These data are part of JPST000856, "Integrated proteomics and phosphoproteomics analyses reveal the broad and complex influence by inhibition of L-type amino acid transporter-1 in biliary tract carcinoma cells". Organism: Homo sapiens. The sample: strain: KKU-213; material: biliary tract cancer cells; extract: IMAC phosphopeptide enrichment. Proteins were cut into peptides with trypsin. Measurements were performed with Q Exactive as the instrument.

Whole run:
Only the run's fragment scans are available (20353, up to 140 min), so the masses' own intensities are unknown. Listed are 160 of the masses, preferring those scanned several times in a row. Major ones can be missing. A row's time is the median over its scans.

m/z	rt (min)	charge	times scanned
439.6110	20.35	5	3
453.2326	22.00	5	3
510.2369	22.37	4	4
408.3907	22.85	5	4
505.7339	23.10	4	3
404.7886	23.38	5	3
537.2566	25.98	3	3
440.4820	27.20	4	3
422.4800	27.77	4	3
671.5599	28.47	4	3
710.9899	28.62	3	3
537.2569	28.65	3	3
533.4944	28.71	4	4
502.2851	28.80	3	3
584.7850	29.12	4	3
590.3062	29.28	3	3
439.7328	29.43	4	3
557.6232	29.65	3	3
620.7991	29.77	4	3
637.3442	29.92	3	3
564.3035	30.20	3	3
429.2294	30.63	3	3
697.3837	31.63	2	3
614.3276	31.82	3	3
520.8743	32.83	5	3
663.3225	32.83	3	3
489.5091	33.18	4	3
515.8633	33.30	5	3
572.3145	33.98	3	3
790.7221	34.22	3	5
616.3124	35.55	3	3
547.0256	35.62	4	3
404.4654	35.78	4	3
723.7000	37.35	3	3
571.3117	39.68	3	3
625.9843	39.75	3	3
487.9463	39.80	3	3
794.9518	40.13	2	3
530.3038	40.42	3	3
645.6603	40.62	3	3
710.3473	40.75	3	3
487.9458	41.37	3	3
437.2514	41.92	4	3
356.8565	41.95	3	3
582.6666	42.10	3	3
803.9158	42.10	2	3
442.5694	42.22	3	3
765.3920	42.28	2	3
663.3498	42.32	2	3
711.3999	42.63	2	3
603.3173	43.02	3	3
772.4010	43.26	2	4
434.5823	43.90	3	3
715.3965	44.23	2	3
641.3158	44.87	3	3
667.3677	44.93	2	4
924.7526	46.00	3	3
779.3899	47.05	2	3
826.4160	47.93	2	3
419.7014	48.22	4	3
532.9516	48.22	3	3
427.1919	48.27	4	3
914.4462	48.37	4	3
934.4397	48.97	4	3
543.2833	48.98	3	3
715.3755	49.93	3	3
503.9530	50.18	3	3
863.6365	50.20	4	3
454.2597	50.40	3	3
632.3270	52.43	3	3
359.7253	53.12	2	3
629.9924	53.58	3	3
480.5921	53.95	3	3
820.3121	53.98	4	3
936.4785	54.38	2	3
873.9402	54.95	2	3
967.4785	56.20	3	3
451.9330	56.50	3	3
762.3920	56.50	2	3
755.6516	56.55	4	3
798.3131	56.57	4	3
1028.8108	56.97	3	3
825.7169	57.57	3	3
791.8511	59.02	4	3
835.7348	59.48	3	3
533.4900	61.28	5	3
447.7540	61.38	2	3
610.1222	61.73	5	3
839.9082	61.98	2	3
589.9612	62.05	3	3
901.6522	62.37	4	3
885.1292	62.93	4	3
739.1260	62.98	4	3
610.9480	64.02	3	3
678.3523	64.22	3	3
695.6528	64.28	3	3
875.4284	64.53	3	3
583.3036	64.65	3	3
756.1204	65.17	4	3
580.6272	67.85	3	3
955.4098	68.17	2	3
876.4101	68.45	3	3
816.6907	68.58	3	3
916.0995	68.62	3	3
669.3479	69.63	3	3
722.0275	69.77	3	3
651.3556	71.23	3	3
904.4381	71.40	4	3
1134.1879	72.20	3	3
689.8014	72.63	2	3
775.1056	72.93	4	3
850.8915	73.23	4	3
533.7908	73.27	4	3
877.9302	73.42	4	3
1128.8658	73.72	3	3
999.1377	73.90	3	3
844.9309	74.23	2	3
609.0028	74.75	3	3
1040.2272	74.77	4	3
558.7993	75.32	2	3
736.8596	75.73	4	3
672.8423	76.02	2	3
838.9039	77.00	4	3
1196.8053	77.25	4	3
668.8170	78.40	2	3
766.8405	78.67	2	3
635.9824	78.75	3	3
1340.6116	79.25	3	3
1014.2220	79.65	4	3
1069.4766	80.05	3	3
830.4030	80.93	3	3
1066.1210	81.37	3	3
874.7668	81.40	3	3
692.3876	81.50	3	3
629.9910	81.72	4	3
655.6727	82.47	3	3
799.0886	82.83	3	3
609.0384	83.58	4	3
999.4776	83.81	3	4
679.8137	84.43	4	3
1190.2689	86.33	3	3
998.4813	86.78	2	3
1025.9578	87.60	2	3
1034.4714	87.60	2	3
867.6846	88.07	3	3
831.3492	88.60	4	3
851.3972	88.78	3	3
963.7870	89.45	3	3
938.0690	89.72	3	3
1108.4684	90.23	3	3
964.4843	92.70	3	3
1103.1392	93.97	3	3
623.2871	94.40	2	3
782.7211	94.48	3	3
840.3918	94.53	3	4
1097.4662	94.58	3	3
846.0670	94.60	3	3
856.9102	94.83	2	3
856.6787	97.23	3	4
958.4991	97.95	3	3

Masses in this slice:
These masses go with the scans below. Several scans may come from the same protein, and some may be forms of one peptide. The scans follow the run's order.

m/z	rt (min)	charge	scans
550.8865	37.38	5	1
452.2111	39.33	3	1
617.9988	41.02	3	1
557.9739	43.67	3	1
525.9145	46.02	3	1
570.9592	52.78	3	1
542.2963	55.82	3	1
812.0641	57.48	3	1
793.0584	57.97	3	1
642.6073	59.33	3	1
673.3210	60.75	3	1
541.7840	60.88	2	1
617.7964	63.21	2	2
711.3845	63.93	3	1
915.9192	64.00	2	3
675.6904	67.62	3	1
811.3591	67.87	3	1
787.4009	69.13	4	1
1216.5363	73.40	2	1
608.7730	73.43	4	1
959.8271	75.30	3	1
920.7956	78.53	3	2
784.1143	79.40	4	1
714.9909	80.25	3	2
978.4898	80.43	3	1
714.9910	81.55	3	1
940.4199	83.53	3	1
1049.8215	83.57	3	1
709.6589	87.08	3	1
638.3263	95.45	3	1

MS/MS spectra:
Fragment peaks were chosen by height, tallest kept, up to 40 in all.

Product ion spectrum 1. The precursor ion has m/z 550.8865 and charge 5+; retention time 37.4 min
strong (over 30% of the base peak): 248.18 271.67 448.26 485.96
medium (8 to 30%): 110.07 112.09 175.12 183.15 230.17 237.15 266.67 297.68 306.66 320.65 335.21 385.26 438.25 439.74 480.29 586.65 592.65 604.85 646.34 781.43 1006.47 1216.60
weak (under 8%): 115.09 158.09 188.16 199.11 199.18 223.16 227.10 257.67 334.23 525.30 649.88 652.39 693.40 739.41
Ranked matches:
  (+229.16)-SRS(+79.97)PITTNHRPSPDPEQRPLR - 85%
  other - 15%
Protein: Transcription factor ETV6 (ETV6, P41212)
Fragment matches: y1 at 175.12; y3 at 385.26; y5++ at 335.21; y7++ at 448.26; y11++ at 646.34; b2++ at 237.15; b3++ at 320.65; y1-NH3 at 158.09; y5-NH3 at 652.39; y6-NH3 at 781.43; y7-NH3++ at 439.74; b3-H3PO4++ at 271.67; int PE-CO at 199.11; int PE at 227.10; int RPSP at 438.25; imm(H) at 110.07; imm(R-NH3) at 112.09; tag ion at 230.17

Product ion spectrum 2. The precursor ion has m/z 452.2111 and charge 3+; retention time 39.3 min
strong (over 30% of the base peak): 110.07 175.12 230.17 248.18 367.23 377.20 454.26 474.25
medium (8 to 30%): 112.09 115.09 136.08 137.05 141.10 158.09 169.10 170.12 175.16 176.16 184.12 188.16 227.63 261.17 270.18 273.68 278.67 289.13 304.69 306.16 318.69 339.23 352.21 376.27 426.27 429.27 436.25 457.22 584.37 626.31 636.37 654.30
Ranked matches:
  (+229.16)-HSIS(+79.97)M(+15.99)PAMR - 98%
Protein: Isoform 3 of Tumor protein D54 (TPD52L2, O43399-3) (or a close relative)
Fragment matches: y1 at 175.12; y2 at 306.16; y3 at 377.20; y4 at 474.25; b1 at 367.23; b1++ at 184.12; b2 at 454.26; b2++ at 227.63; y1-NH3 at 158.09; y2-NH3 at 289.13; y4-NH3 at 457.22; b2-H2O at 436.25; b4-H3PO4 at 636.37; b4-H3PO4++ at 318.69; a1 at 339.23; a2 at 426.27; int PA-CO at 141.10; int PA at 169.10; imm(H) at 110.07; imm(R-NH3) at 112.09; tag ion at 230.17

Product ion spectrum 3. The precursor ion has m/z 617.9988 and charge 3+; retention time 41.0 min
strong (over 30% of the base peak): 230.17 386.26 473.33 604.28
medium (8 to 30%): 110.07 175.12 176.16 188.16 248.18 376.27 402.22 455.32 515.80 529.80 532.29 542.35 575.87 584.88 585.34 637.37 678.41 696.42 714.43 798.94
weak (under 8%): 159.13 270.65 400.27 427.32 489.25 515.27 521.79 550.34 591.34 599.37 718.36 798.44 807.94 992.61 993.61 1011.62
Ranked matches:
  (+229.16)-GDSDPK(+229.16)PGS(+79.97)PK(+229.16) - 99%
Protein: PHD finger protein 20 (PHF20, Q9BVI0)
Fragment matches: y1 at 376.27; y2 at 473.33; b2 at 402.22; b3 at 489.25; b4 at 604.28; b6++ at 529.80; y2-H2O at 455.32; y3-H3PO4 at 542.35; y4-H3PO4 at 599.37; y5-H3PO4 at 696.42; y7-H3PO4++ at 575.87; prec-H3PO4+++ at 585.34; tag ion at 230.17

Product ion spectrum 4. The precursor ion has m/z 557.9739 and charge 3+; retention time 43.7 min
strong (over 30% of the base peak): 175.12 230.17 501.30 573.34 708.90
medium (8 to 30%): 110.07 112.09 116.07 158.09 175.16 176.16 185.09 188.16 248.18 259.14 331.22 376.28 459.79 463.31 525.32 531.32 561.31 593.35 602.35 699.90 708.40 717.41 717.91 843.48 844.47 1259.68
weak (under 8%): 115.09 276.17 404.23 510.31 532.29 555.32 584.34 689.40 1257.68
Ranked matches:
  (+229.16)-TTEK(+229.16)T(+79.97)PSLTR - 99%
Protein: E3 ubiquitin-protein ligase XIAP (XIAP, P98170)
Fragment matches: y1 at 175.12; y2 at 276.17; y5 at 573.34; b1 at 331.22; b3 at 561.31; b4++ at 459.79; y1-NH3 at 158.09; y2-NH3 at 259.14; y5-H2O at 555.32; b5-H3PO4++ at 501.30; b7-H3PO4++ at 593.35; prec-H3PO4+++ at 525.32; imm(R-NH3) at 112.09; tag ion at 230.17

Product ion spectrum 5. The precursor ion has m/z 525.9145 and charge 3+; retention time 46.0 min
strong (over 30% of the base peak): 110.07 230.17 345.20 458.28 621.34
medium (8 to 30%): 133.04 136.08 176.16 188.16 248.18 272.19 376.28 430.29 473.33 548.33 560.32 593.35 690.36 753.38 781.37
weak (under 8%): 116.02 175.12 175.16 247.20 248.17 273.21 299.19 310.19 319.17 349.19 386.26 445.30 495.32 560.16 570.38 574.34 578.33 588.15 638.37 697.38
Ranked matches:
  (+229.16)-DLYC(+57.02)HK(+229.16)S(+79.97)D - 80%
  other - 20%
Protein: Cyclic AMP-responsive element-binding protein 1 (CREB1, P16220), if the peptide is right
Fragment matches: b1 at 345.20; b2 at 458.28; b3 at 621.34; b4 at 781.37; y3-H3PO4 at 560.32; y4-H3PO4 at 697.38; y4-H3PO4++ at 349.19; a2 at 430.29; a3 at 593.35; a4 at 753.38; int HK(+229.16) at 495.32; imm(H) at 110.07; imm(C(cam)) at 133.04; imm(Y) at 136.08; tag ion at 230.17

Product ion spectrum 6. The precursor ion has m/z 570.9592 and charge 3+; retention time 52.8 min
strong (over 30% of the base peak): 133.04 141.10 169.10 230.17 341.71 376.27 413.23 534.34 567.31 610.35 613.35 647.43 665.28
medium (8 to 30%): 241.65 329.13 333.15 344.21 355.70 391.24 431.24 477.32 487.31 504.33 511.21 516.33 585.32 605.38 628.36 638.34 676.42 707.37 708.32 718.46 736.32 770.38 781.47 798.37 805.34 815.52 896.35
Ranked matches:
  (+229.16)-GGS(+79.97)PGAC(+57.02)PALGTK(+229.16) - 99%
Protein: Reticulon-3 (RTN3, O95197)
Fragment matches: y1 at 376.27; y2 at 477.32; y3 at 534.34; y4 at 647.43; y5 at 718.46; y6 at 815.52; b2 at 344.21; b3 at 511.21; b5 at 665.28; b6 at 736.32; b7 at 896.35; y3-H2O at 516.33; b3-H3PO4 at 413.23; b5-H3PO4 at 567.31; b6-H3PO4 at 638.34; b7-H3PO4 at 798.37; a6 at 708.32; int PA-CO at 141.10; int PA at 169.10; int AC(+57.02)P at 329.13; imm(C(cam)) at 133.04; tag ion at 230.17

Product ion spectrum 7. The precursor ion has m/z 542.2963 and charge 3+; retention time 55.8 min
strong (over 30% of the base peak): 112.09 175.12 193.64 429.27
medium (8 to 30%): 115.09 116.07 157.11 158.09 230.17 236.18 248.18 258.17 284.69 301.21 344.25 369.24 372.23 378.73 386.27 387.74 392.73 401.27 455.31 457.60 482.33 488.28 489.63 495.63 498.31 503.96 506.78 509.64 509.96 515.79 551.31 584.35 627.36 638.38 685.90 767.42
Ranked matches:
  (+229.16)-RLS(+79.97)SEVEALRR - 80%
  (+229.16)-RLSS(+79.97)EVEALRR - 15%
Protein: Desmoplakin (DSP, P15924)
Fragment matches, taking the likeliest candidate: y1 at 175.12; y4++ at 258.17; y6++ at 372.23; b1 at 386.27; b1++ at 193.64; y1-H2O at 157.11; y1-NH3 at 158.09; y4-NH3 at 498.31; y5-NH3 at 627.36; b2-NH3 at 482.33; b3-H3PO4++ at 284.69; b5-H3PO4++ at 392.73; b7-H3PO4++ at 506.78; prec-H3PO4+++ at 509.64; imm(R-NH3) at 112.09; tag ion at 230.17

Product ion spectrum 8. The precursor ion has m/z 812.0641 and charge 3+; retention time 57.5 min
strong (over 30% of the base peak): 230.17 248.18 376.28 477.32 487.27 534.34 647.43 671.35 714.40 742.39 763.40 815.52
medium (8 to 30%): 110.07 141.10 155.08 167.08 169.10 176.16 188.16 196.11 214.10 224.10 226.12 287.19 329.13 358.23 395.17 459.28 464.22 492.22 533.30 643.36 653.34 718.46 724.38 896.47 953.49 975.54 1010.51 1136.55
Against scan 6, this peptide measures about 723.31 Da heavier. The peaks in common include that scan's y1, y2, y3, y4, y5 and y6.
Ranked matches:
  (+229.16)-GAEPSAPGGGGS(+79.97)PGAC(+57.02)PALGTK(+229.16) - 99%
Protein: Reticulon-3 (RTN3, O95197)
Fragment matches: y1 at 376.28; y2 at 477.32; y3 at 534.34; y4 at 647.43; y5 at 718.46; y6 at 815.52; y7 at 975.54; b1 at 287.19; b2 at 358.23; b3 at 487.27; b5 at 671.35; b6 at 742.39; b8 at 896.47; b9 at 953.49; b10 at 1010.51; b5-H2O at 653.34; b6-H2O at 724.38; b12-H3PO4 at 1136.55; a3 at 459.28; a5 at 643.36; a6 at 714.40; int AP-CO at 141.10; int PG at 155.08; int AP at 169.10; int APG at 226.12; int AC(+57.02)P at 329.13; tag ion at 230.17

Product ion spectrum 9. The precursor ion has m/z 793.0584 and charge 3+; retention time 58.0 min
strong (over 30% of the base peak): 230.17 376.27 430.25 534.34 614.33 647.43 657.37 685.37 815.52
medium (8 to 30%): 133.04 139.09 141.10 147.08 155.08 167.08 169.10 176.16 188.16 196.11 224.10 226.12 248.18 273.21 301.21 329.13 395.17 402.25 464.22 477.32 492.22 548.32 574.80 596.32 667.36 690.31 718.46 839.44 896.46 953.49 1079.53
Compared with scan 8, the neutral mass is about 57.02 Da lighter. Recurring here: that scan's y1, y2, y3, y4, y5 and y6. Moved by the same mass: that scan's b2 to 301.21 (b1 here), b3 to 430.25 (b2 here), b5 to 614.33 (b4 here), b6 to 685.37 (b5 here), b8 to 839.44 (b7 here).
Ranked matches:
  (+229.16)-AEPSAPGGGGS(+79.97)PGAC(+57.02)PALGTK(+229.16) - 99%
Protein: Reticulon-3 (RTN3, O95197)
Fragment matches: y1 at 376.27; y2 at 477.32; y3 at 534.34; y4 at 647.43; y5 at 718.46; y6 at 815.52; b1 at 301.21; b2 at 430.25; b4 at 614.33; b5 at 685.37; b7 at 839.44; b8 at 896.46; b9 at 953.49; b4-H2O at 596.32; b5-H2O at 667.36; b11-H3PO4 at 1079.53; a1 at 273.21; a2 at 402.25; a5 at 657.37; int AP-CO at 141.10; int PG at 155.08; int AP at 169.10; int APG at 226.12; int AC(+57.02)P at 329.13; imm(C(cam)) at 133.04; tag ion at 230.17

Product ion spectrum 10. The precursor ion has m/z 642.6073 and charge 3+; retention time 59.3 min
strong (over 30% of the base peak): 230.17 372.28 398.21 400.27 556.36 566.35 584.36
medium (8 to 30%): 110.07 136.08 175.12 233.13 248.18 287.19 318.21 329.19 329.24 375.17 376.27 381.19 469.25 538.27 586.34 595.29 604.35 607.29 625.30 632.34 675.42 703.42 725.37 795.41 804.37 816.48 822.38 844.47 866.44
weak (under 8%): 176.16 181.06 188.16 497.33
Ranked matches:
  (+229.16)-GLPSPYNM(+15.99)S(+79.97)SAPGS(+79.97)R - 50%
  (+229.16)-GLPSPYNM(+15.99)SS(+79.97)APGS(+79.97)R - 45%
Protein: Desmoplakin (DSP, P15924)
Fragment matches, taking the likeliest candidate: y1 at 175.12; b1 at 287.19; b2 at 400.27; b3 at 497.33; b4 at 584.36; b6 at 844.47; y4-H3PO4 at 398.21; y5-H3PO4 at 469.25; b4-H2O at 566.35; a2 at 372.28; a4 at 556.36; a6 at 816.48; int PYN at 375.17; imm(Y) at 136.08; tag ion at 230.17

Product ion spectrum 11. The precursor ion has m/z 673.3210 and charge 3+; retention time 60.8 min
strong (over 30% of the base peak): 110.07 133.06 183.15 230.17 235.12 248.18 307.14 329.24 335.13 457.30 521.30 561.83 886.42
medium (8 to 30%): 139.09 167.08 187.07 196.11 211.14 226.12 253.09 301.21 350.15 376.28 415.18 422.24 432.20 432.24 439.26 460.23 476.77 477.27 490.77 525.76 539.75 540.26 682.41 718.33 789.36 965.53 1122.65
Ranked matches:
  (+229.16)-VQPQWS(+79.97)PPAGTQPC(+57.02)R - 99%
Protein: Cysteine--tRNA ligase, cytoplasmic (CARS1, P49589)
Fragment matches: y3 at 432.20; y6 at 718.33; y7 at 789.36; y8 at 886.42; b1 at 329.24; b2 at 457.30; b4 at 682.41; y3-NH3 at 415.18; int PAG at 226.12; int QPQW at 540.26; tag ion at 230.17

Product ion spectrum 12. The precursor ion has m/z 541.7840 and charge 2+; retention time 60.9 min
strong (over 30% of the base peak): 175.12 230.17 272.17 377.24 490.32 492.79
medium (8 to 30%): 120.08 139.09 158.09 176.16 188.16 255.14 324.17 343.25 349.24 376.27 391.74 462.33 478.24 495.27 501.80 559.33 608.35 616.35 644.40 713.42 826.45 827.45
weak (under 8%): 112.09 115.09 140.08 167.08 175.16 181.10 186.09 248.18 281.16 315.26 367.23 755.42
Ranked matches:
  (+229.16)-FLPGS(+79.97)PR - 99%
Protein: Inositol 1,4,5-trisphosphate receptor-interacting protein-like 2 (ITPRIPL2, Q3MIP1)
Fragment matches: y1 at 175.12; y2 at 272.17; b1 at 377.24; b2 at 490.32; b4 at 644.40; y1-NH3 at 158.09; y2-NH3 at 255.14; y5-H3PO4 at 495.27; y6-H3PO4 at 608.35; b5-H3PO4 at 713.42; a1 at 349.24; a2 at 462.33; prec-H3PO4++ at 492.79; imm(R-NH3) at 112.09; imm(F) at 120.08; tag ion at 230.17

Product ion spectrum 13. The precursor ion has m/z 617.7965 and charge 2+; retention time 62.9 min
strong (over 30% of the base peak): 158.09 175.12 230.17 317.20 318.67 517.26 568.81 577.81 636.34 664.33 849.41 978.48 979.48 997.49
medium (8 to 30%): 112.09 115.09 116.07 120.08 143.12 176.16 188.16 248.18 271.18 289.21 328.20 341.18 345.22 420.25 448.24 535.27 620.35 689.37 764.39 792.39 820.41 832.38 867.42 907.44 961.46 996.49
Ranked matches:
  (+229.16)-SMS(+79.97)FQGIR - 99%
Protein: Desmoplakin (DSP, P15924)
Fragment matches: y1 at 175.12; y3 at 345.22; y5 at 620.35; b1 at 317.20; b2 at 448.24; y1-NH3 at 158.09; y2-NH3 at 271.18; y3-NH3 at 328.20; y6-H3PO4 at 689.37; y7-H3PO4 at 820.41; b3-H3PO4 at 517.26; b4-H3PO4 at 664.33; b5-H3PO4 at 792.39; b6-H3PO4 at 849.41; a1 at 289.21; a2 at 420.25; prec-H3PO4++ at 568.81; imm(R-NH3) at 112.09; imm(F) at 120.08; tag ion at 230.17

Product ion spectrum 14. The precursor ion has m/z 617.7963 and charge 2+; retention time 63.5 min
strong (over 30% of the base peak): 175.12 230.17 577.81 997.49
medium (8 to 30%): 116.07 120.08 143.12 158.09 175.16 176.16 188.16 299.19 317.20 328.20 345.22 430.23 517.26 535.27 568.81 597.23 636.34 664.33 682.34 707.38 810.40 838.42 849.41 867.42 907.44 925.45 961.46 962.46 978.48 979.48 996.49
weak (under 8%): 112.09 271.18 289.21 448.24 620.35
The same precursor as scan 13. A modification may sit on another residue here, which would move the fragments between the two sites. Shared peaks include that scan's y1, y3 and y5.
Ranked matches:
  (+229.16)-S(+79.97)MSFQGIR - 90%
  (+229.16)-SMS(+79.97)FQGIR - 5%
Protein: Desmoplakin (DSP, P15924)
Fragment matches, taking the likeliest candidate: y1 at 175.12; y3 at 345.22; y5 at 620.35; y6 at 707.38; y7 at 838.42; y1-NH3 at 158.09; y2-NH3 at 271.18; y3-NH3 at 328.20; b2-H3PO4 at 430.23; b3-H3PO4 at 517.26; b3-H2O at 597.23; b4-H3PO4 at 664.33; b6-H3PO4 at 849.41; prec-H3PO4++ at 568.81; imm(R-NH3) at 112.09; imm(F) at 120.08; tag ion at 230.17

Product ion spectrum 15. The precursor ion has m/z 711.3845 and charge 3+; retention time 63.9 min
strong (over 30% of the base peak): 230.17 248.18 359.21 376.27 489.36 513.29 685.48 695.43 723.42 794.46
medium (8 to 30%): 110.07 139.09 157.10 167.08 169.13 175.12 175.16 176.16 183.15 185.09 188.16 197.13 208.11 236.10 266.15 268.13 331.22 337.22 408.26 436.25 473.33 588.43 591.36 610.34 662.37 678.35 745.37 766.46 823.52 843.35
Ranked matches:
  (+229.16)-EPGPIAPSTNSS(+79.97)PVLK(+229.16) - 70%
  (+229.16)-EPGPIAPSTNS(+79.97)SPVLK(+229.16) - 15%
  (+229.16)-EPGPIAPST(+79.97)NSSPVLK(+229.16) - 5%
  (+229.16)-EPGPIAPS(+79.97)TNSSPVLK(+229.16) - 5%
Protein: Separin (ESPL1, Q14674)
Fragment matches, taking the likeliest candidate: y1 at 376.27; y2 at 489.36; y3 at 588.43; y4 at 685.48; b1 at 359.21; b3 at 513.29; b4 at 610.34; b5 at 723.42; b6 at 794.46; a1 at 331.22; a5 at 695.43; a6 at 766.46; int PS-CO at 157.10; int PS-H2O at 167.08; int PV-CO at 169.13; int PS at 185.09; int PV at 197.13; int PGPIA at 436.25; tag ion at 230.17

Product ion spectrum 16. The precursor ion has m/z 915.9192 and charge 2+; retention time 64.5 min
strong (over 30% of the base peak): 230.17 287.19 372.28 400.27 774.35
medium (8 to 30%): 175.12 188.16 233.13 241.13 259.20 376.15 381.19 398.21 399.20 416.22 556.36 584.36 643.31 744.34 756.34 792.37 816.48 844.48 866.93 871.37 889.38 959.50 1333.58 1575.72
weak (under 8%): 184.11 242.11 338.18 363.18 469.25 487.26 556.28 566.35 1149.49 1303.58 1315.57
Ranked matches:
  (+229.16)-GLPSPYNMSS(+79.97)APGSR picked at isotope +1 - 85%
  other - 15%
Protein: Desmoplakin (DSP, P15924)
Fragment matches: y1 at 175.12; y4 at 416.22; y5 at 487.26; b1 at 287.19; b2 at 400.27; b4 at 584.36; b6 at 844.48; y4-H2O at 398.21; y4-NH3 at 399.20; y5-H2O at 469.25; y6-H3PO4 at 556.28; y7-H3PO4 at 643.31; y8-H3PO4 at 774.35; b4-H2O at 566.35; a1 at 259.20; a2 at 372.28; a4 at 556.36; a6 at 816.48; int PGS at 242.11; tag ion at 230.17

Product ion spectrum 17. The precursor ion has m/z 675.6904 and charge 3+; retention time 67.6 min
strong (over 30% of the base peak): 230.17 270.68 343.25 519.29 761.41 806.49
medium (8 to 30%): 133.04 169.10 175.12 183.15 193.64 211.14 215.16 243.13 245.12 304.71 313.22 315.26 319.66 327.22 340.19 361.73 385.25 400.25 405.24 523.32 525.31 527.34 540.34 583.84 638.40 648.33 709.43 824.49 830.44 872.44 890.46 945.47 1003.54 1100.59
Ranked matches:
  (+229.16)-RAT(+79.97)ISSPLELEGTVSR - 99%
Protein: BLOC-1-related complex subunit 6 (BORCS6, Q96GS4)
Fragment matches: y1 at 175.12; y5 at 519.29; y6 at 648.33; y7 at 761.41; y8 at 890.46; y9 at 1003.54; y10 at 1100.59; b1++ at 193.64; b3++ at 319.66; y2-NH3 at 245.12; y8-H2O at 872.44; b3-H3PO4 at 540.34; b3-H3PO4++ at 270.68; b4-H3PO4++ at 327.22; b9-H3PO4++ at 583.84; int PL-CO at 183.15; int PL at 211.14; int LE at 243.13; int PLE at 340.19; tag ion at 230.17

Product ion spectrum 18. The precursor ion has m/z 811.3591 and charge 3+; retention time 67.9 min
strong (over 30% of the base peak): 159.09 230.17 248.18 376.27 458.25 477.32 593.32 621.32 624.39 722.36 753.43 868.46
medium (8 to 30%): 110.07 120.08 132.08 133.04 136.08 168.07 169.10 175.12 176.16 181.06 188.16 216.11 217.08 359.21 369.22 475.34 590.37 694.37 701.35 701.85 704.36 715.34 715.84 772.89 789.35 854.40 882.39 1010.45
Ranked matches:
  (+229.16)-GGGGYTC(+57.02)QS(+79.97)GSGWDEFTK(+229.16) - 50%
  (+229.16)-GGGGYTC(+57.02)QSGS(+79.97)GWDEFTK(+229.16) - 45%
Protein: Desmoplakin (DSP, P15924)
Fragment matches, taking the likeliest candidate: y1 at 376.27; y2 at 477.32; y3 at 624.39; y4 at 753.43; y5 at 868.46; b4 at 458.25; b5 at 621.32; b6 at 722.36; b7 at 882.39; b8 at 1010.45; b6-H2O at 704.36; a5 at 593.32; a6 at 694.37; a7 at 854.40; imm(F) at 120.08; imm(C(cam)) at 133.04; imm(Y) at 136.08; imm(W) at 159.09; tag ion at 230.17

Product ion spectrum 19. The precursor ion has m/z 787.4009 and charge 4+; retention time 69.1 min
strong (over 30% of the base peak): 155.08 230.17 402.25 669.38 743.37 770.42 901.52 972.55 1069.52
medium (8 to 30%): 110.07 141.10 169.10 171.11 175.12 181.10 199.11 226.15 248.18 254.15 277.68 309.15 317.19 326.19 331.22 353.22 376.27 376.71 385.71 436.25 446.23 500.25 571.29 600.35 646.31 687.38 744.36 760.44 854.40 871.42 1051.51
Ranked matches:
  (+229.16)-TAPTSTIAPGVVM(+15.99)ASS(+79.97)PALPTQPAEEAAR - 70%
  (+229.16)-TAPTSTIAPGVVM(+15.99)AS(+79.97)SPALPTQPAEEAAR - 20%
Protein: Cyclic AMP-responsive element-binding protein 1 (CREB1, P16220)
Fragment matches, taking the likeliest candidate: y1 at 175.12; y3 at 317.19; y4 at 446.23; y6 at 646.31; y7 at 743.37; y8 at 871.42; y10 at 1069.52; b1 at 331.22; b2 at 402.25; b4 at 600.35; b5 at 687.38; b7 at 901.52; b8 at 972.55; y8-NH3 at 854.40; y10-H2O at 1051.51; b5-H2O at 669.38; b6-H2O at 770.42; int AP-CO at 141.10; int PG at 155.08; int AP at 169.10; int PT-CO at 171.11; int PT-H2O at 181.10; int PT at 199.11; int PGV at 254.15; int PGVV at 353.22; int PGVVM(+15.99) at 500.25; int PGVVM(+15.99)A at 571.29; tag ion at 230.17

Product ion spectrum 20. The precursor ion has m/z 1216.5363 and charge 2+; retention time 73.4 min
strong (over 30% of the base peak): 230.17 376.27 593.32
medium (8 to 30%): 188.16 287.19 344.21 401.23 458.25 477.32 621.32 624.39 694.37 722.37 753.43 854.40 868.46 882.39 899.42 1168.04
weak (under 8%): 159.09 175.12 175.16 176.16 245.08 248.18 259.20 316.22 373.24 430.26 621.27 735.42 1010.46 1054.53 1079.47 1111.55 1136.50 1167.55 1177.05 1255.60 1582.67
Ranked matches:
  (+229.16)-GGGGYTC(+57.02)QS(+79.97)GSGWDEFTK(+229.16) - 95%
Protein: Desmoplakin (DSP, P15924)
Fragment matches: y1 at 376.27; y2 at 477.32; y3 at 624.39; y4 at 753.43; y5 at 868.46; y6 at 1054.53; y7 at 1111.55; y9 at 1255.60; b1 at 287.19; b2 at 344.21; b3 at 401.23; b4 at 458.25; b5 at 621.32; b6 at 722.37; b7 at 882.39; b8 at 1010.46; y4-H2O at 735.42; b9-H3PO4 at 1079.47; b10-H3PO4 at 1136.50; a1 at 259.20; a2 at 316.22; a3 at 373.24; a4 at 430.26; a5 at 593.32; a6 at 694.37; a7 at 854.40; prec-H3PO4++ at 1167.55; int DE at 245.08; imm(W) at 159.09; tag ion at 230.17

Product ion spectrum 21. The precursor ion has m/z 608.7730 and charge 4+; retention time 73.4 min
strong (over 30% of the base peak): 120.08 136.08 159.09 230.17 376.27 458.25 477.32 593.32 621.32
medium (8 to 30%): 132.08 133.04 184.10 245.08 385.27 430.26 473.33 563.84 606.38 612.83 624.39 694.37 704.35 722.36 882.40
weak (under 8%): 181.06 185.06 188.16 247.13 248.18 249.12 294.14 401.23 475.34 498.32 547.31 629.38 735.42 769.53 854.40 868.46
The same neutral mass as scan 20, at another charge and at about the same time. Recurring here: that scan's b4, b5, b6, b7, y1, y2, y3 and y5.
Ranked matches:
  (+229.16)-GGGGYTC(+57.02)QS(+79.97)GSGWDEFTK(+229.16) - 55%
  (+229.16)-GGGGYTC(+57.02)QSGS(+79.97)GWDEFTK(+229.16) - 45%
Protein: Desmoplakin (DSP, P15924)
Fragment matches, taking the likeliest candidate: y1 at 376.27; y2 at 477.32; y3 at 624.39; y5 at 868.46; b3 at 401.23; b4 at 458.25; b5 at 621.32; b6 at 722.36; b7 at 882.40; y3-H2O at 606.38; y4-H2O at 735.42; b6-H2O at 704.35; a4 at 430.26; a5 at 593.32; a6 at 694.37; a7 at 854.40; int DE at 245.08; int FT at 249.12; imm(F) at 120.08; imm(C(cam)) at 133.04; imm(Y) at 136.08; imm(W) at 159.09; tag ion at 230.17

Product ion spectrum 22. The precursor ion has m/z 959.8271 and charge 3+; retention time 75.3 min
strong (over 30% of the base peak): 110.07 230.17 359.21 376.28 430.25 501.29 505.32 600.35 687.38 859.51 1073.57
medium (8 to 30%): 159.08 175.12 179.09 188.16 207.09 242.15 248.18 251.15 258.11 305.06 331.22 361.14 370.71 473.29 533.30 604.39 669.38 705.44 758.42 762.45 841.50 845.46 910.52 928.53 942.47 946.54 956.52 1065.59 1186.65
Ranked matches:
  (+229.16)-EAAVSASDILQESAIHS(+79.97)PGTVEK(+229.16) - 99%
Protein: Protein CUSTOS (CUSTOS, Q96C57)
Fragment matches: y1 at 376.28; y2 at 505.32; y3 at 604.39; y4 at 705.44; y5 at 762.45; y6 at 859.51; b1 at 359.21; b2 at 430.25; b3 at 501.29; b4 at 600.35; b5 at 687.38; b6 at 758.42; b7 at 845.46; b9 at 1073.57; b10 at 1186.65; y6-H2O at 841.50; y7-H3PO4 at 928.53; y8-H3PO4 at 1065.59; y8-H3PO4++ at 533.30; y15-H3PO4++ at 910.52; b5-H2O at 669.38; b8-H2O at 942.47; a1 at 331.22; a3 at 473.29; int SA at 159.08; int LQ at 242.15; int IH at 251.15; int QE at 258.11; int HS(+79.97) at 305.06; int SASD at 361.14; imm(H) at 110.07; tag ion at 230.17

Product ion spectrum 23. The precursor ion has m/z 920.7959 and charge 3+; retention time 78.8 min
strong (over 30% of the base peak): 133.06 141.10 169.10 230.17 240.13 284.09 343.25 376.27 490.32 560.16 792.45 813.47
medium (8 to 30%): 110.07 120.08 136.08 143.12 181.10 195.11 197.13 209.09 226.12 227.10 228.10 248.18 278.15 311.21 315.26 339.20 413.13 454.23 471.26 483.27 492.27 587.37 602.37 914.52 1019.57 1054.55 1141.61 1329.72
Ranked matches:
  (+229.16)-IFPPETSASVAAT(+79.97)PPPSTASAPAAVN - 30%
  (+229.16)-IFPPETSASVAATPPPSTAS(+79.97)APAAVN - 20%
  (+229.16)-IFPPETSASVAATPPPS(+79.97)TASAPAAVN - 15%
  (+229.16)-IFPPETS(+79.97)ASVAATPPPSTASAPAAVN - 15%
  other - 20%
Protein: Poly [ADP-ribose] polymerase 1 (PARP1, P09874), if the peptide is right
Fragment matches, taking the likeliest candidate: y1 at 133.06; y5 at 471.26; b1 at 343.25; b2 at 490.32; b3 at 587.37; b5 at 813.47; b6 at 914.52; b11 at 1329.72; y5-NH3 at 454.23; b9-H2O at 1141.61; a1 at 315.26; int APA at 240.13; int PAAV at 339.20; imm(F) at 120.08; tag ion at 230.17

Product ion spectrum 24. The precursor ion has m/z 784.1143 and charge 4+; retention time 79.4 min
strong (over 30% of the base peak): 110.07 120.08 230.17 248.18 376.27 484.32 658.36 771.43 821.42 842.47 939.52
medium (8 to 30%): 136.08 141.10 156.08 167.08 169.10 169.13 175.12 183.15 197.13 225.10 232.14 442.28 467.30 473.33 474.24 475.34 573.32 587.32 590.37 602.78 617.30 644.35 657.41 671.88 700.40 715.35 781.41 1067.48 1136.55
Ranked matches:
  (+229.16)-EDLAYMN(+0.98)HIMVS(+79.97)VSPPEEHAMPIGR - 85%
  other - 15%
Protein: Transcription factor ETV6 (ETV6, P41212)
Fragment matches: y1 at 175.12; y2 at 232.14; y4 at 442.28; y5 at 573.32; y6 at 644.35; y7 at 781.41; y10 at 1136.55; y11++ at 617.30; b2 at 474.24; b3 at 587.32; b4 at 658.36; b5 at 821.42; b7 at 1067.48; b8++ at 602.78; imm(H) at 110.07; imm(Y) at 136.08; tag ion at 230.17

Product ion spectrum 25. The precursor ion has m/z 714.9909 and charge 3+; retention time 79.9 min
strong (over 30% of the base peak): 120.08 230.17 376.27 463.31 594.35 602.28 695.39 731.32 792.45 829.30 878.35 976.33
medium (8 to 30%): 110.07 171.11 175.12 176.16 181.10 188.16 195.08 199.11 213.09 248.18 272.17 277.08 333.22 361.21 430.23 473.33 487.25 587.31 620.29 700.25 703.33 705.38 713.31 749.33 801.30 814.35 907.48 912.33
Ranked matches:
  (+229.16)-MS(+79.97)GDEM(+15.99)IFDPTMSK(+229.16) - 99%
Protein: Eukaryotic translation initiation factor 2 subunit 2 (EIF2S2, P20042)
Fragment matches: y1 at 376.27; y2 at 463.31; y3 at 594.35; y4 at 695.39; y5 at 792.45; y6 at 907.48; b1 at 361.21; b4 at 700.25; b5 at 829.30; b6 at 976.33; b2-H3PO4 at 430.23; b3-H3PO4 at 487.25; b4-H3PO4 at 602.28; b5-H3PO4 at 731.32; b6-H3PO4 at 878.35; b6-CH4SO at 912.33; a1 at 333.22; a5 at 801.30; int PT-CO at 171.11; int PT-H2O at 181.10; int PT at 199.11; int DP at 213.09; int EM(+15.99) at 277.08; imm(F) at 120.08; tag ion at 230.17

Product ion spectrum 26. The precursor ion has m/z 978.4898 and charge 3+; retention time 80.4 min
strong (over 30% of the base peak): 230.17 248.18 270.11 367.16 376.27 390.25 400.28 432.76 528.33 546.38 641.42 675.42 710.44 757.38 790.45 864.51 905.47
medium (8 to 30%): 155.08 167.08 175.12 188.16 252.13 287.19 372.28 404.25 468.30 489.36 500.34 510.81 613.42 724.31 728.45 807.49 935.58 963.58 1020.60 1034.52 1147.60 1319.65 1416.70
Ranked matches:
  (+229.16)-GIQLS(+79.97)PGVGSSAGPPGDLEDDEGLK(+229.16) - 99%
Protein: GRB10-interacting GYF protein 1 (GIGYF1, O75420)
Fragment matches: y1 at 376.27; y2 at 489.36; y3 at 546.38; y4 at 675.42; y5 at 790.45; y7 at 1034.52; y8 at 1147.60; y10 at 1319.65; y11 at 1416.70; y12++ at 757.38; b1 at 287.19; b2 at 400.28; b3 at 528.33; b4 at 641.42; b6 at 905.47; b5-H3PO4 at 710.44; b6-H3PO4 at 807.49; b7-H3PO4 at 864.51; b8-H3PO4 at 963.58; b9-H3PO4 at 1020.60; a2 at 372.28; a3 at 500.34; a4 at 613.42; int PG at 155.08; int GPP at 252.13; int PGD at 270.11; int PPGD at 367.16; tag ion at 230.17

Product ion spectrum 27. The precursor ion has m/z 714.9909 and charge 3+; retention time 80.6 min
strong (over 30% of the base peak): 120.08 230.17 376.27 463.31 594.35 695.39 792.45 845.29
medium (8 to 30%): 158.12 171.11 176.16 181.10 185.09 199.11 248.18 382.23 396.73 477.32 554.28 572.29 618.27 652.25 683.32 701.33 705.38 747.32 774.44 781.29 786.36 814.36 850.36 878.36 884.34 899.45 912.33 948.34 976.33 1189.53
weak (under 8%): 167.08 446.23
The same precursor as scan 25. A modification may sit on another residue here, which would move the fragments between the two sites. Recurring here: scan 25's b6, y1, y2, y3, y4 and y5.
Ranked matches:
  (+229.16)-M(+15.99)S(+79.97)GDEMIFDPTMSK(+229.16) - 99%
Protein: Eukaryotic translation initiation factor 2 subunit 2 (EIF2S2, P20042)
Fragment matches: y1 at 376.27; y2 at 463.31; y3 at 594.35; y4 at 695.39; y5 at 792.45; y5++ at 396.73; b5 at 845.29; b6 at 976.33; y5-H2O at 774.44; b2-H3PO4 at 446.23; b4-H3PO4 at 618.27; b4-CH4SO at 652.25; b5-H3PO4 at 747.32; b5-CH4SO at 781.29; b6-H3PO4 at 878.36; b6-CH4SO at 912.33; a6 at 948.34; int PT-CO at 171.11; int PT-H2O at 181.10; int PT at 199.11; imm(F) at 120.08; tag ion at 230.17

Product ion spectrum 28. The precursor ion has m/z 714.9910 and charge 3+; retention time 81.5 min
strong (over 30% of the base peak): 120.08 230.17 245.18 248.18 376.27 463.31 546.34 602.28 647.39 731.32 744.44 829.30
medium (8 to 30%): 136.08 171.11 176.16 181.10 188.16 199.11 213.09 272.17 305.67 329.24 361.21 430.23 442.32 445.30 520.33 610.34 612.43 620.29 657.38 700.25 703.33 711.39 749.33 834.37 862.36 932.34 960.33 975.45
Same precursor as scan 25, but 2 min later. A modification may sit on another residue here, which would move the fragments between the two sites. The peaks in common include scan 25's b1, b4, b5, y1 and y2.
Ranked matches:
  (+229.16)-MS(+79.97)GDEMIFDPTM(+15.99)SK(+229.16) - 99%
Protein: Eukaryotic translation initiation factor 2 subunit 2 (EIF2S2, P20042)
Fragment matches: y1 at 376.27; y2 at 463.31; y3 at 610.34; y3++ at 305.67; y4 at 711.39; b1 at 361.21; b4 at 700.25; b5 at 829.30; b6 at 960.33; y2-H2O at 445.30; y3-CH4SO at 546.34; y4-CH4SO at 647.39; y5-CH4SO at 744.44; b2-H3PO4 at 430.23; b4-H3PO4 at 602.28; b5-H3PO4 at 731.32; b6-H3PO4 at 862.36; b7-H3PO4 at 975.45; a6 at 932.34; int PT-CO at 171.11; int PT-H2O at 181.10; int PT at 199.11; int DP at 213.09; imm(F) at 120.08; tag ion at 230.17

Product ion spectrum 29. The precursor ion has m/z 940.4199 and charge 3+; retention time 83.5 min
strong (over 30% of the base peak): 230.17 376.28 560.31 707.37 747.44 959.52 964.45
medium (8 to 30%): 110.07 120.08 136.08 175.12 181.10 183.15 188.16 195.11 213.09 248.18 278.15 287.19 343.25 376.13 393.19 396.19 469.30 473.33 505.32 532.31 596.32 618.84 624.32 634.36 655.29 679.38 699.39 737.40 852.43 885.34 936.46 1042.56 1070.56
Ranked matches:
  (+229.16)-GLC(+57.02)FPC(+57.02)PGES(+79.97)APPT(+79.97)PDLEEK(+229.16) - 99%
Protein: Small VCP/p97-interacting protein (SVIP, Q8NHG7)
Fragment matches: y1 at 376.28; y2 at 505.32; y3 at 634.36; y4 at 747.44; y6 at 959.52; b1 at 287.19; b3 at 560.31; b4 at 707.37; b6 at 964.45; y7-H3PO4 at 1042.56; y9-H3PO4++ at 618.84; a3 at 532.31; a4 at 679.38; a6 at 936.46; int PP at 195.11; int PD at 213.09; int PPT(+79.97) at 376.13; imm(F) at 120.08; tag ion at 230.17

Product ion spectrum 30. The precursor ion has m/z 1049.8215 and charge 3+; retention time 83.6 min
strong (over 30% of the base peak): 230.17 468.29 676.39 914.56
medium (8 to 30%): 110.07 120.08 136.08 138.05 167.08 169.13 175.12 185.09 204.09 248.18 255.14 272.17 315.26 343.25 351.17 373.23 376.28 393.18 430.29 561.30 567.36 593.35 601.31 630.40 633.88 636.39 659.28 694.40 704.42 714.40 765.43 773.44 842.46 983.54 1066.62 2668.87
Ranked matches:
  (+229.16)-ISYTPPES(+79.97)PVPS(+79.97)YASST(+79.97)PLHVPVPR - 10%
  (+229.16)-ISYTPPES(+79.97)PVPSYAS(+79.97)ST(+79.97)PLHVPVPR - 10%
  (+229.16)-ISYTPPES(+79.97)PVPSY(+79.97)ASST(+79.97)PLHVPVPR - 10%
  (+229.16)-ISYTPPES(+79.97)PVPSYASS(+79.97)T(+79.97)PLHVPVPR - 5%
  other - 65%
Protein: Transcription factor ETV6 (ETV6, P41212), if the peptide is right
Fragment matches, taking the likeliest candidate: y1 at 175.12; y2 at 272.17; y4 at 468.29; y5 at 567.36; y6 at 704.42; y8 at 914.56; b1 at 343.25; b2 at 430.29; b3 at 593.35; b4 at 694.40; y2-NH3 at 255.14; b4-H2O at 676.39; b5-H2O at 773.44; a1 at 315.26; imm(H) at 110.07; imm(Y) at 136.08; tag ion at 230.17

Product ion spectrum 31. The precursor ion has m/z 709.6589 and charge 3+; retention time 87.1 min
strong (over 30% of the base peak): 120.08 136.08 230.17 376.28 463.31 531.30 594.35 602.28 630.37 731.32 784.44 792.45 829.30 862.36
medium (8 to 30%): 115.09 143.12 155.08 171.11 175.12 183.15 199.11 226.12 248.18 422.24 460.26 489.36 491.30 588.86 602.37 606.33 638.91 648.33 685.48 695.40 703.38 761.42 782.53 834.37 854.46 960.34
Against scan 25, this peptide measures about 16.00 Da lighter. Recurring here: scan 25's b5, y1, y2, y3, y4 and y5. Shifted by that mass: scan 25's b6 to 960.34.
Ranked matches:
  (+229.16)-MS(+79.97)GDEMIFDPTMSK(+229.16) - 99%
Protein: Eukaryotic translation initiation factor 2 subunit 2 (EIF2S2, P20042)
Fragment matches: y1 at 376.28; y2 at 463.31; y3 at 594.35; y4 at 695.40; y5 at 792.45; b5 at 829.30; b6 at 960.34; b4-H3PO4 at 602.28; b5-H3PO4 at 731.32; b6-H3PO4 at 862.36; imm(F) at 120.08; tag ion at 230.17

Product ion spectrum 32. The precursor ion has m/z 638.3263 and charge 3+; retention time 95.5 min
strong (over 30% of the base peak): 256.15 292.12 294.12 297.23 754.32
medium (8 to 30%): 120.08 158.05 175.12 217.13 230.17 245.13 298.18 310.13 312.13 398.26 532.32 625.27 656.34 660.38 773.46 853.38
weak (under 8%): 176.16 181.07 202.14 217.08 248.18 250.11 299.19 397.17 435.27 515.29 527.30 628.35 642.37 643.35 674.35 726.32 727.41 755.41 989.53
Ranked matches:
  (+229.16)-S(+79.97)VEEVASEIQPFLR - 99%
Protein: Desmoplakin (DSP, P15924)
Fragment matches: y1 at 175.12; y3 at 435.27; y4 at 532.32; y5 at 660.38; y6 at 773.46; y8 at 989.53; b1 at 397.17; b3 at 625.27; b4 at 754.32; b5 at 853.38; y4-NH3 at 515.29; y5-NH3 at 643.35; b2-H3PO4 at 398.26; b3-H3PO4 at 527.30; b4-H3PO4 at 656.34; b5-H3PO4 at 755.41; a4 at 726.32; imm(F) at 120.08; tag ion at 230.17

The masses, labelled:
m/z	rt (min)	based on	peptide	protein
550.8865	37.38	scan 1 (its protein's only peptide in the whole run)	(+229.16)-SRS(+79.97)PITTNHRPSPDPEQRPLR	ETV6 (rests on one peptide)
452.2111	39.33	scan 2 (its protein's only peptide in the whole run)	(+229.16)-HSIS(+79.97)M(+15.99)PAMR	TPD52L2 (or a close relative) (rests on one peptide)
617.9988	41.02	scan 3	(+229.16)-GDSDPK(+229.16)PGS(+79.97)PK(+229.16)	PHF20
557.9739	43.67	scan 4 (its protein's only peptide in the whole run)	(+229.16)-TTEK(+229.16)T(+79.97)PSLTR	XIAP (rests on one peptide)
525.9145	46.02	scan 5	(+229.16)-DLYC(+57.02)HK(+229.16)S(+79.97)D (uncertain)	CREB1, if the peptide is right
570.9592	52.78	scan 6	(+229.16)-GGS(+79.97)PGAC(+57.02)PALGTK(+229.16)	RTN3
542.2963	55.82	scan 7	(+229.16)-RLS(+79.97)SEVEALRR (site uncertain)	DSP
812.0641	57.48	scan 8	(+229.16)-GAEPSAPGGGGS(+79.97)PGAC(+57.02)PALGTK(+229.16)	RTN3
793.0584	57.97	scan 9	(+229.16)-AEPSAPGGGGS(+79.97)PGAC(+57.02)PALGTK(+229.16)	RTN3
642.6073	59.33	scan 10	(+229.16)-GLPSPYNM(+15.99)S(+79.97)SAPGS(+79.97)R (site uncertain)	DSP
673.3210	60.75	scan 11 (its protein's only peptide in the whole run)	(+229.16)-VQPQWS(+79.97)PPAGTQPC(+57.02)R	CARS1 (rests on one peptide)
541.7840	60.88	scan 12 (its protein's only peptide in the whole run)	(+229.16)-FLPGS(+79.97)PR	ITPRIPL2 (rests on one peptide)
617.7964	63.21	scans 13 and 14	(+229.16)-SMS(+79.97)FQGIR	DSP
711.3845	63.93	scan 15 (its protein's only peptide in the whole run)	(+229.16)-EPGPIAPSTNSS(+79.97)PVLK(+229.16) (site uncertain)	ESPL1 (rests on one peptide)
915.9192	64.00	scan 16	(+229.16)-GLPSPYNMSS(+79.97)APGSR picked at isotope +1	DSP
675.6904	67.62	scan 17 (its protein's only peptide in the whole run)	(+229.16)-RAT(+79.97)ISSPLELEGTVSR	BORCS6 (rests on one peptide)
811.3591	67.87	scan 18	(+229.16)-GGGGYTC(+57.02)QS(+79.97)GSGWDEFTK(+229.16) (site uncertain)	DSP
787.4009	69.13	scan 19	(+229.16)-TAPTSTIAPGVVM(+15.99)ASS(+79.97)PALPTQPAEEAAR (site uncertain)	CREB1
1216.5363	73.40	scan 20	(+229.16)-GGGGYTC(+57.02)QS(+79.97)GSGWDEFTK(+229.16)	DSP
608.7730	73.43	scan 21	(+229.16)-GGGGYTC(+57.02)QS(+79.97)GSGWDEFTK(+229.16) (site uncertain)	DSP
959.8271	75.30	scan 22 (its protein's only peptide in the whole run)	(+229.16)-EAAVSASDILQESAIHS(+79.97)PGTVEK(+229.16)	CUSTOS (rests on one peptide)
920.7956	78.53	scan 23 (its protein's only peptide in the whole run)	(+229.16)-IFPPETSASVAAT(+79.97)PPPSTASAPAAVN (only a guess)	PARP1, if the peptide is right (rests on one peptide)
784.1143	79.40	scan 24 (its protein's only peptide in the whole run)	(+229.16)-EDLAYMN(+0.98)HIMVS(+79.97)VSPPEEHAMPIGR	ETV6 (rests on one peptide)
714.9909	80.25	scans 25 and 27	(+229.16)-MS(+79.97)GDEM(+15.99)IFDPTMSK(+229.16)	EIF2S2
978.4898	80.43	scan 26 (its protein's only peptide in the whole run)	(+229.16)-GIQLS(+79.97)PGVGSSAGPPGDLEDDEGLK(+229.16)	GIGYF1 (rests on one peptide)
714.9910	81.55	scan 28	(+229.16)-MS(+79.97)GDEMIFDPTM(+15.99)SK(+229.16)	EIF2S2
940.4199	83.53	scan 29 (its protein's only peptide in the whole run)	(+229.16)-GLC(+57.02)FPC(+57.02)PGES(+79.97)APPT(+79.97)PDLEEK(+229.16)	SVIP (rests on one peptide)
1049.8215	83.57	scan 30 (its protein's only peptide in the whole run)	(+229.16)-ISYTPPES(+79.97)PVPS(+79.97)YASST(+79.97)PLHVPVPR (only a guess)	ETV6, if the peptide is right (rests on one peptide)
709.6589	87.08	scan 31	(+229.16)-MS(+79.97)GDEMIFDPTMSK(+229.16)	EIF2S2
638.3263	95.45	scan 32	(+229.16)-S(+79.97)VEEVASEIQPFLR	DSP

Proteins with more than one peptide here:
- Scans 1 and 24: 2 peptides of Transcription factor ETV6 (ETV6, P41212). These scans cover residues 182-202 and 310-334 of its 452 residues. Scan 30 may belong here too.
- Scans 6, 8 and 9: 3 peptides of Reticulon-3 (RTN3, O95197). These scans cover residues 19-40 of its 1032 residues.
- Scans 7, 10, 13, 14, 16, 18, 20, 21 and 32: 5 peptides of Desmoplakin (DSP, P15924). These scans cover residues 168-185, 1656-1666, 2000-2013, 2207-2214 and 2812-2826 of its 2871 residues.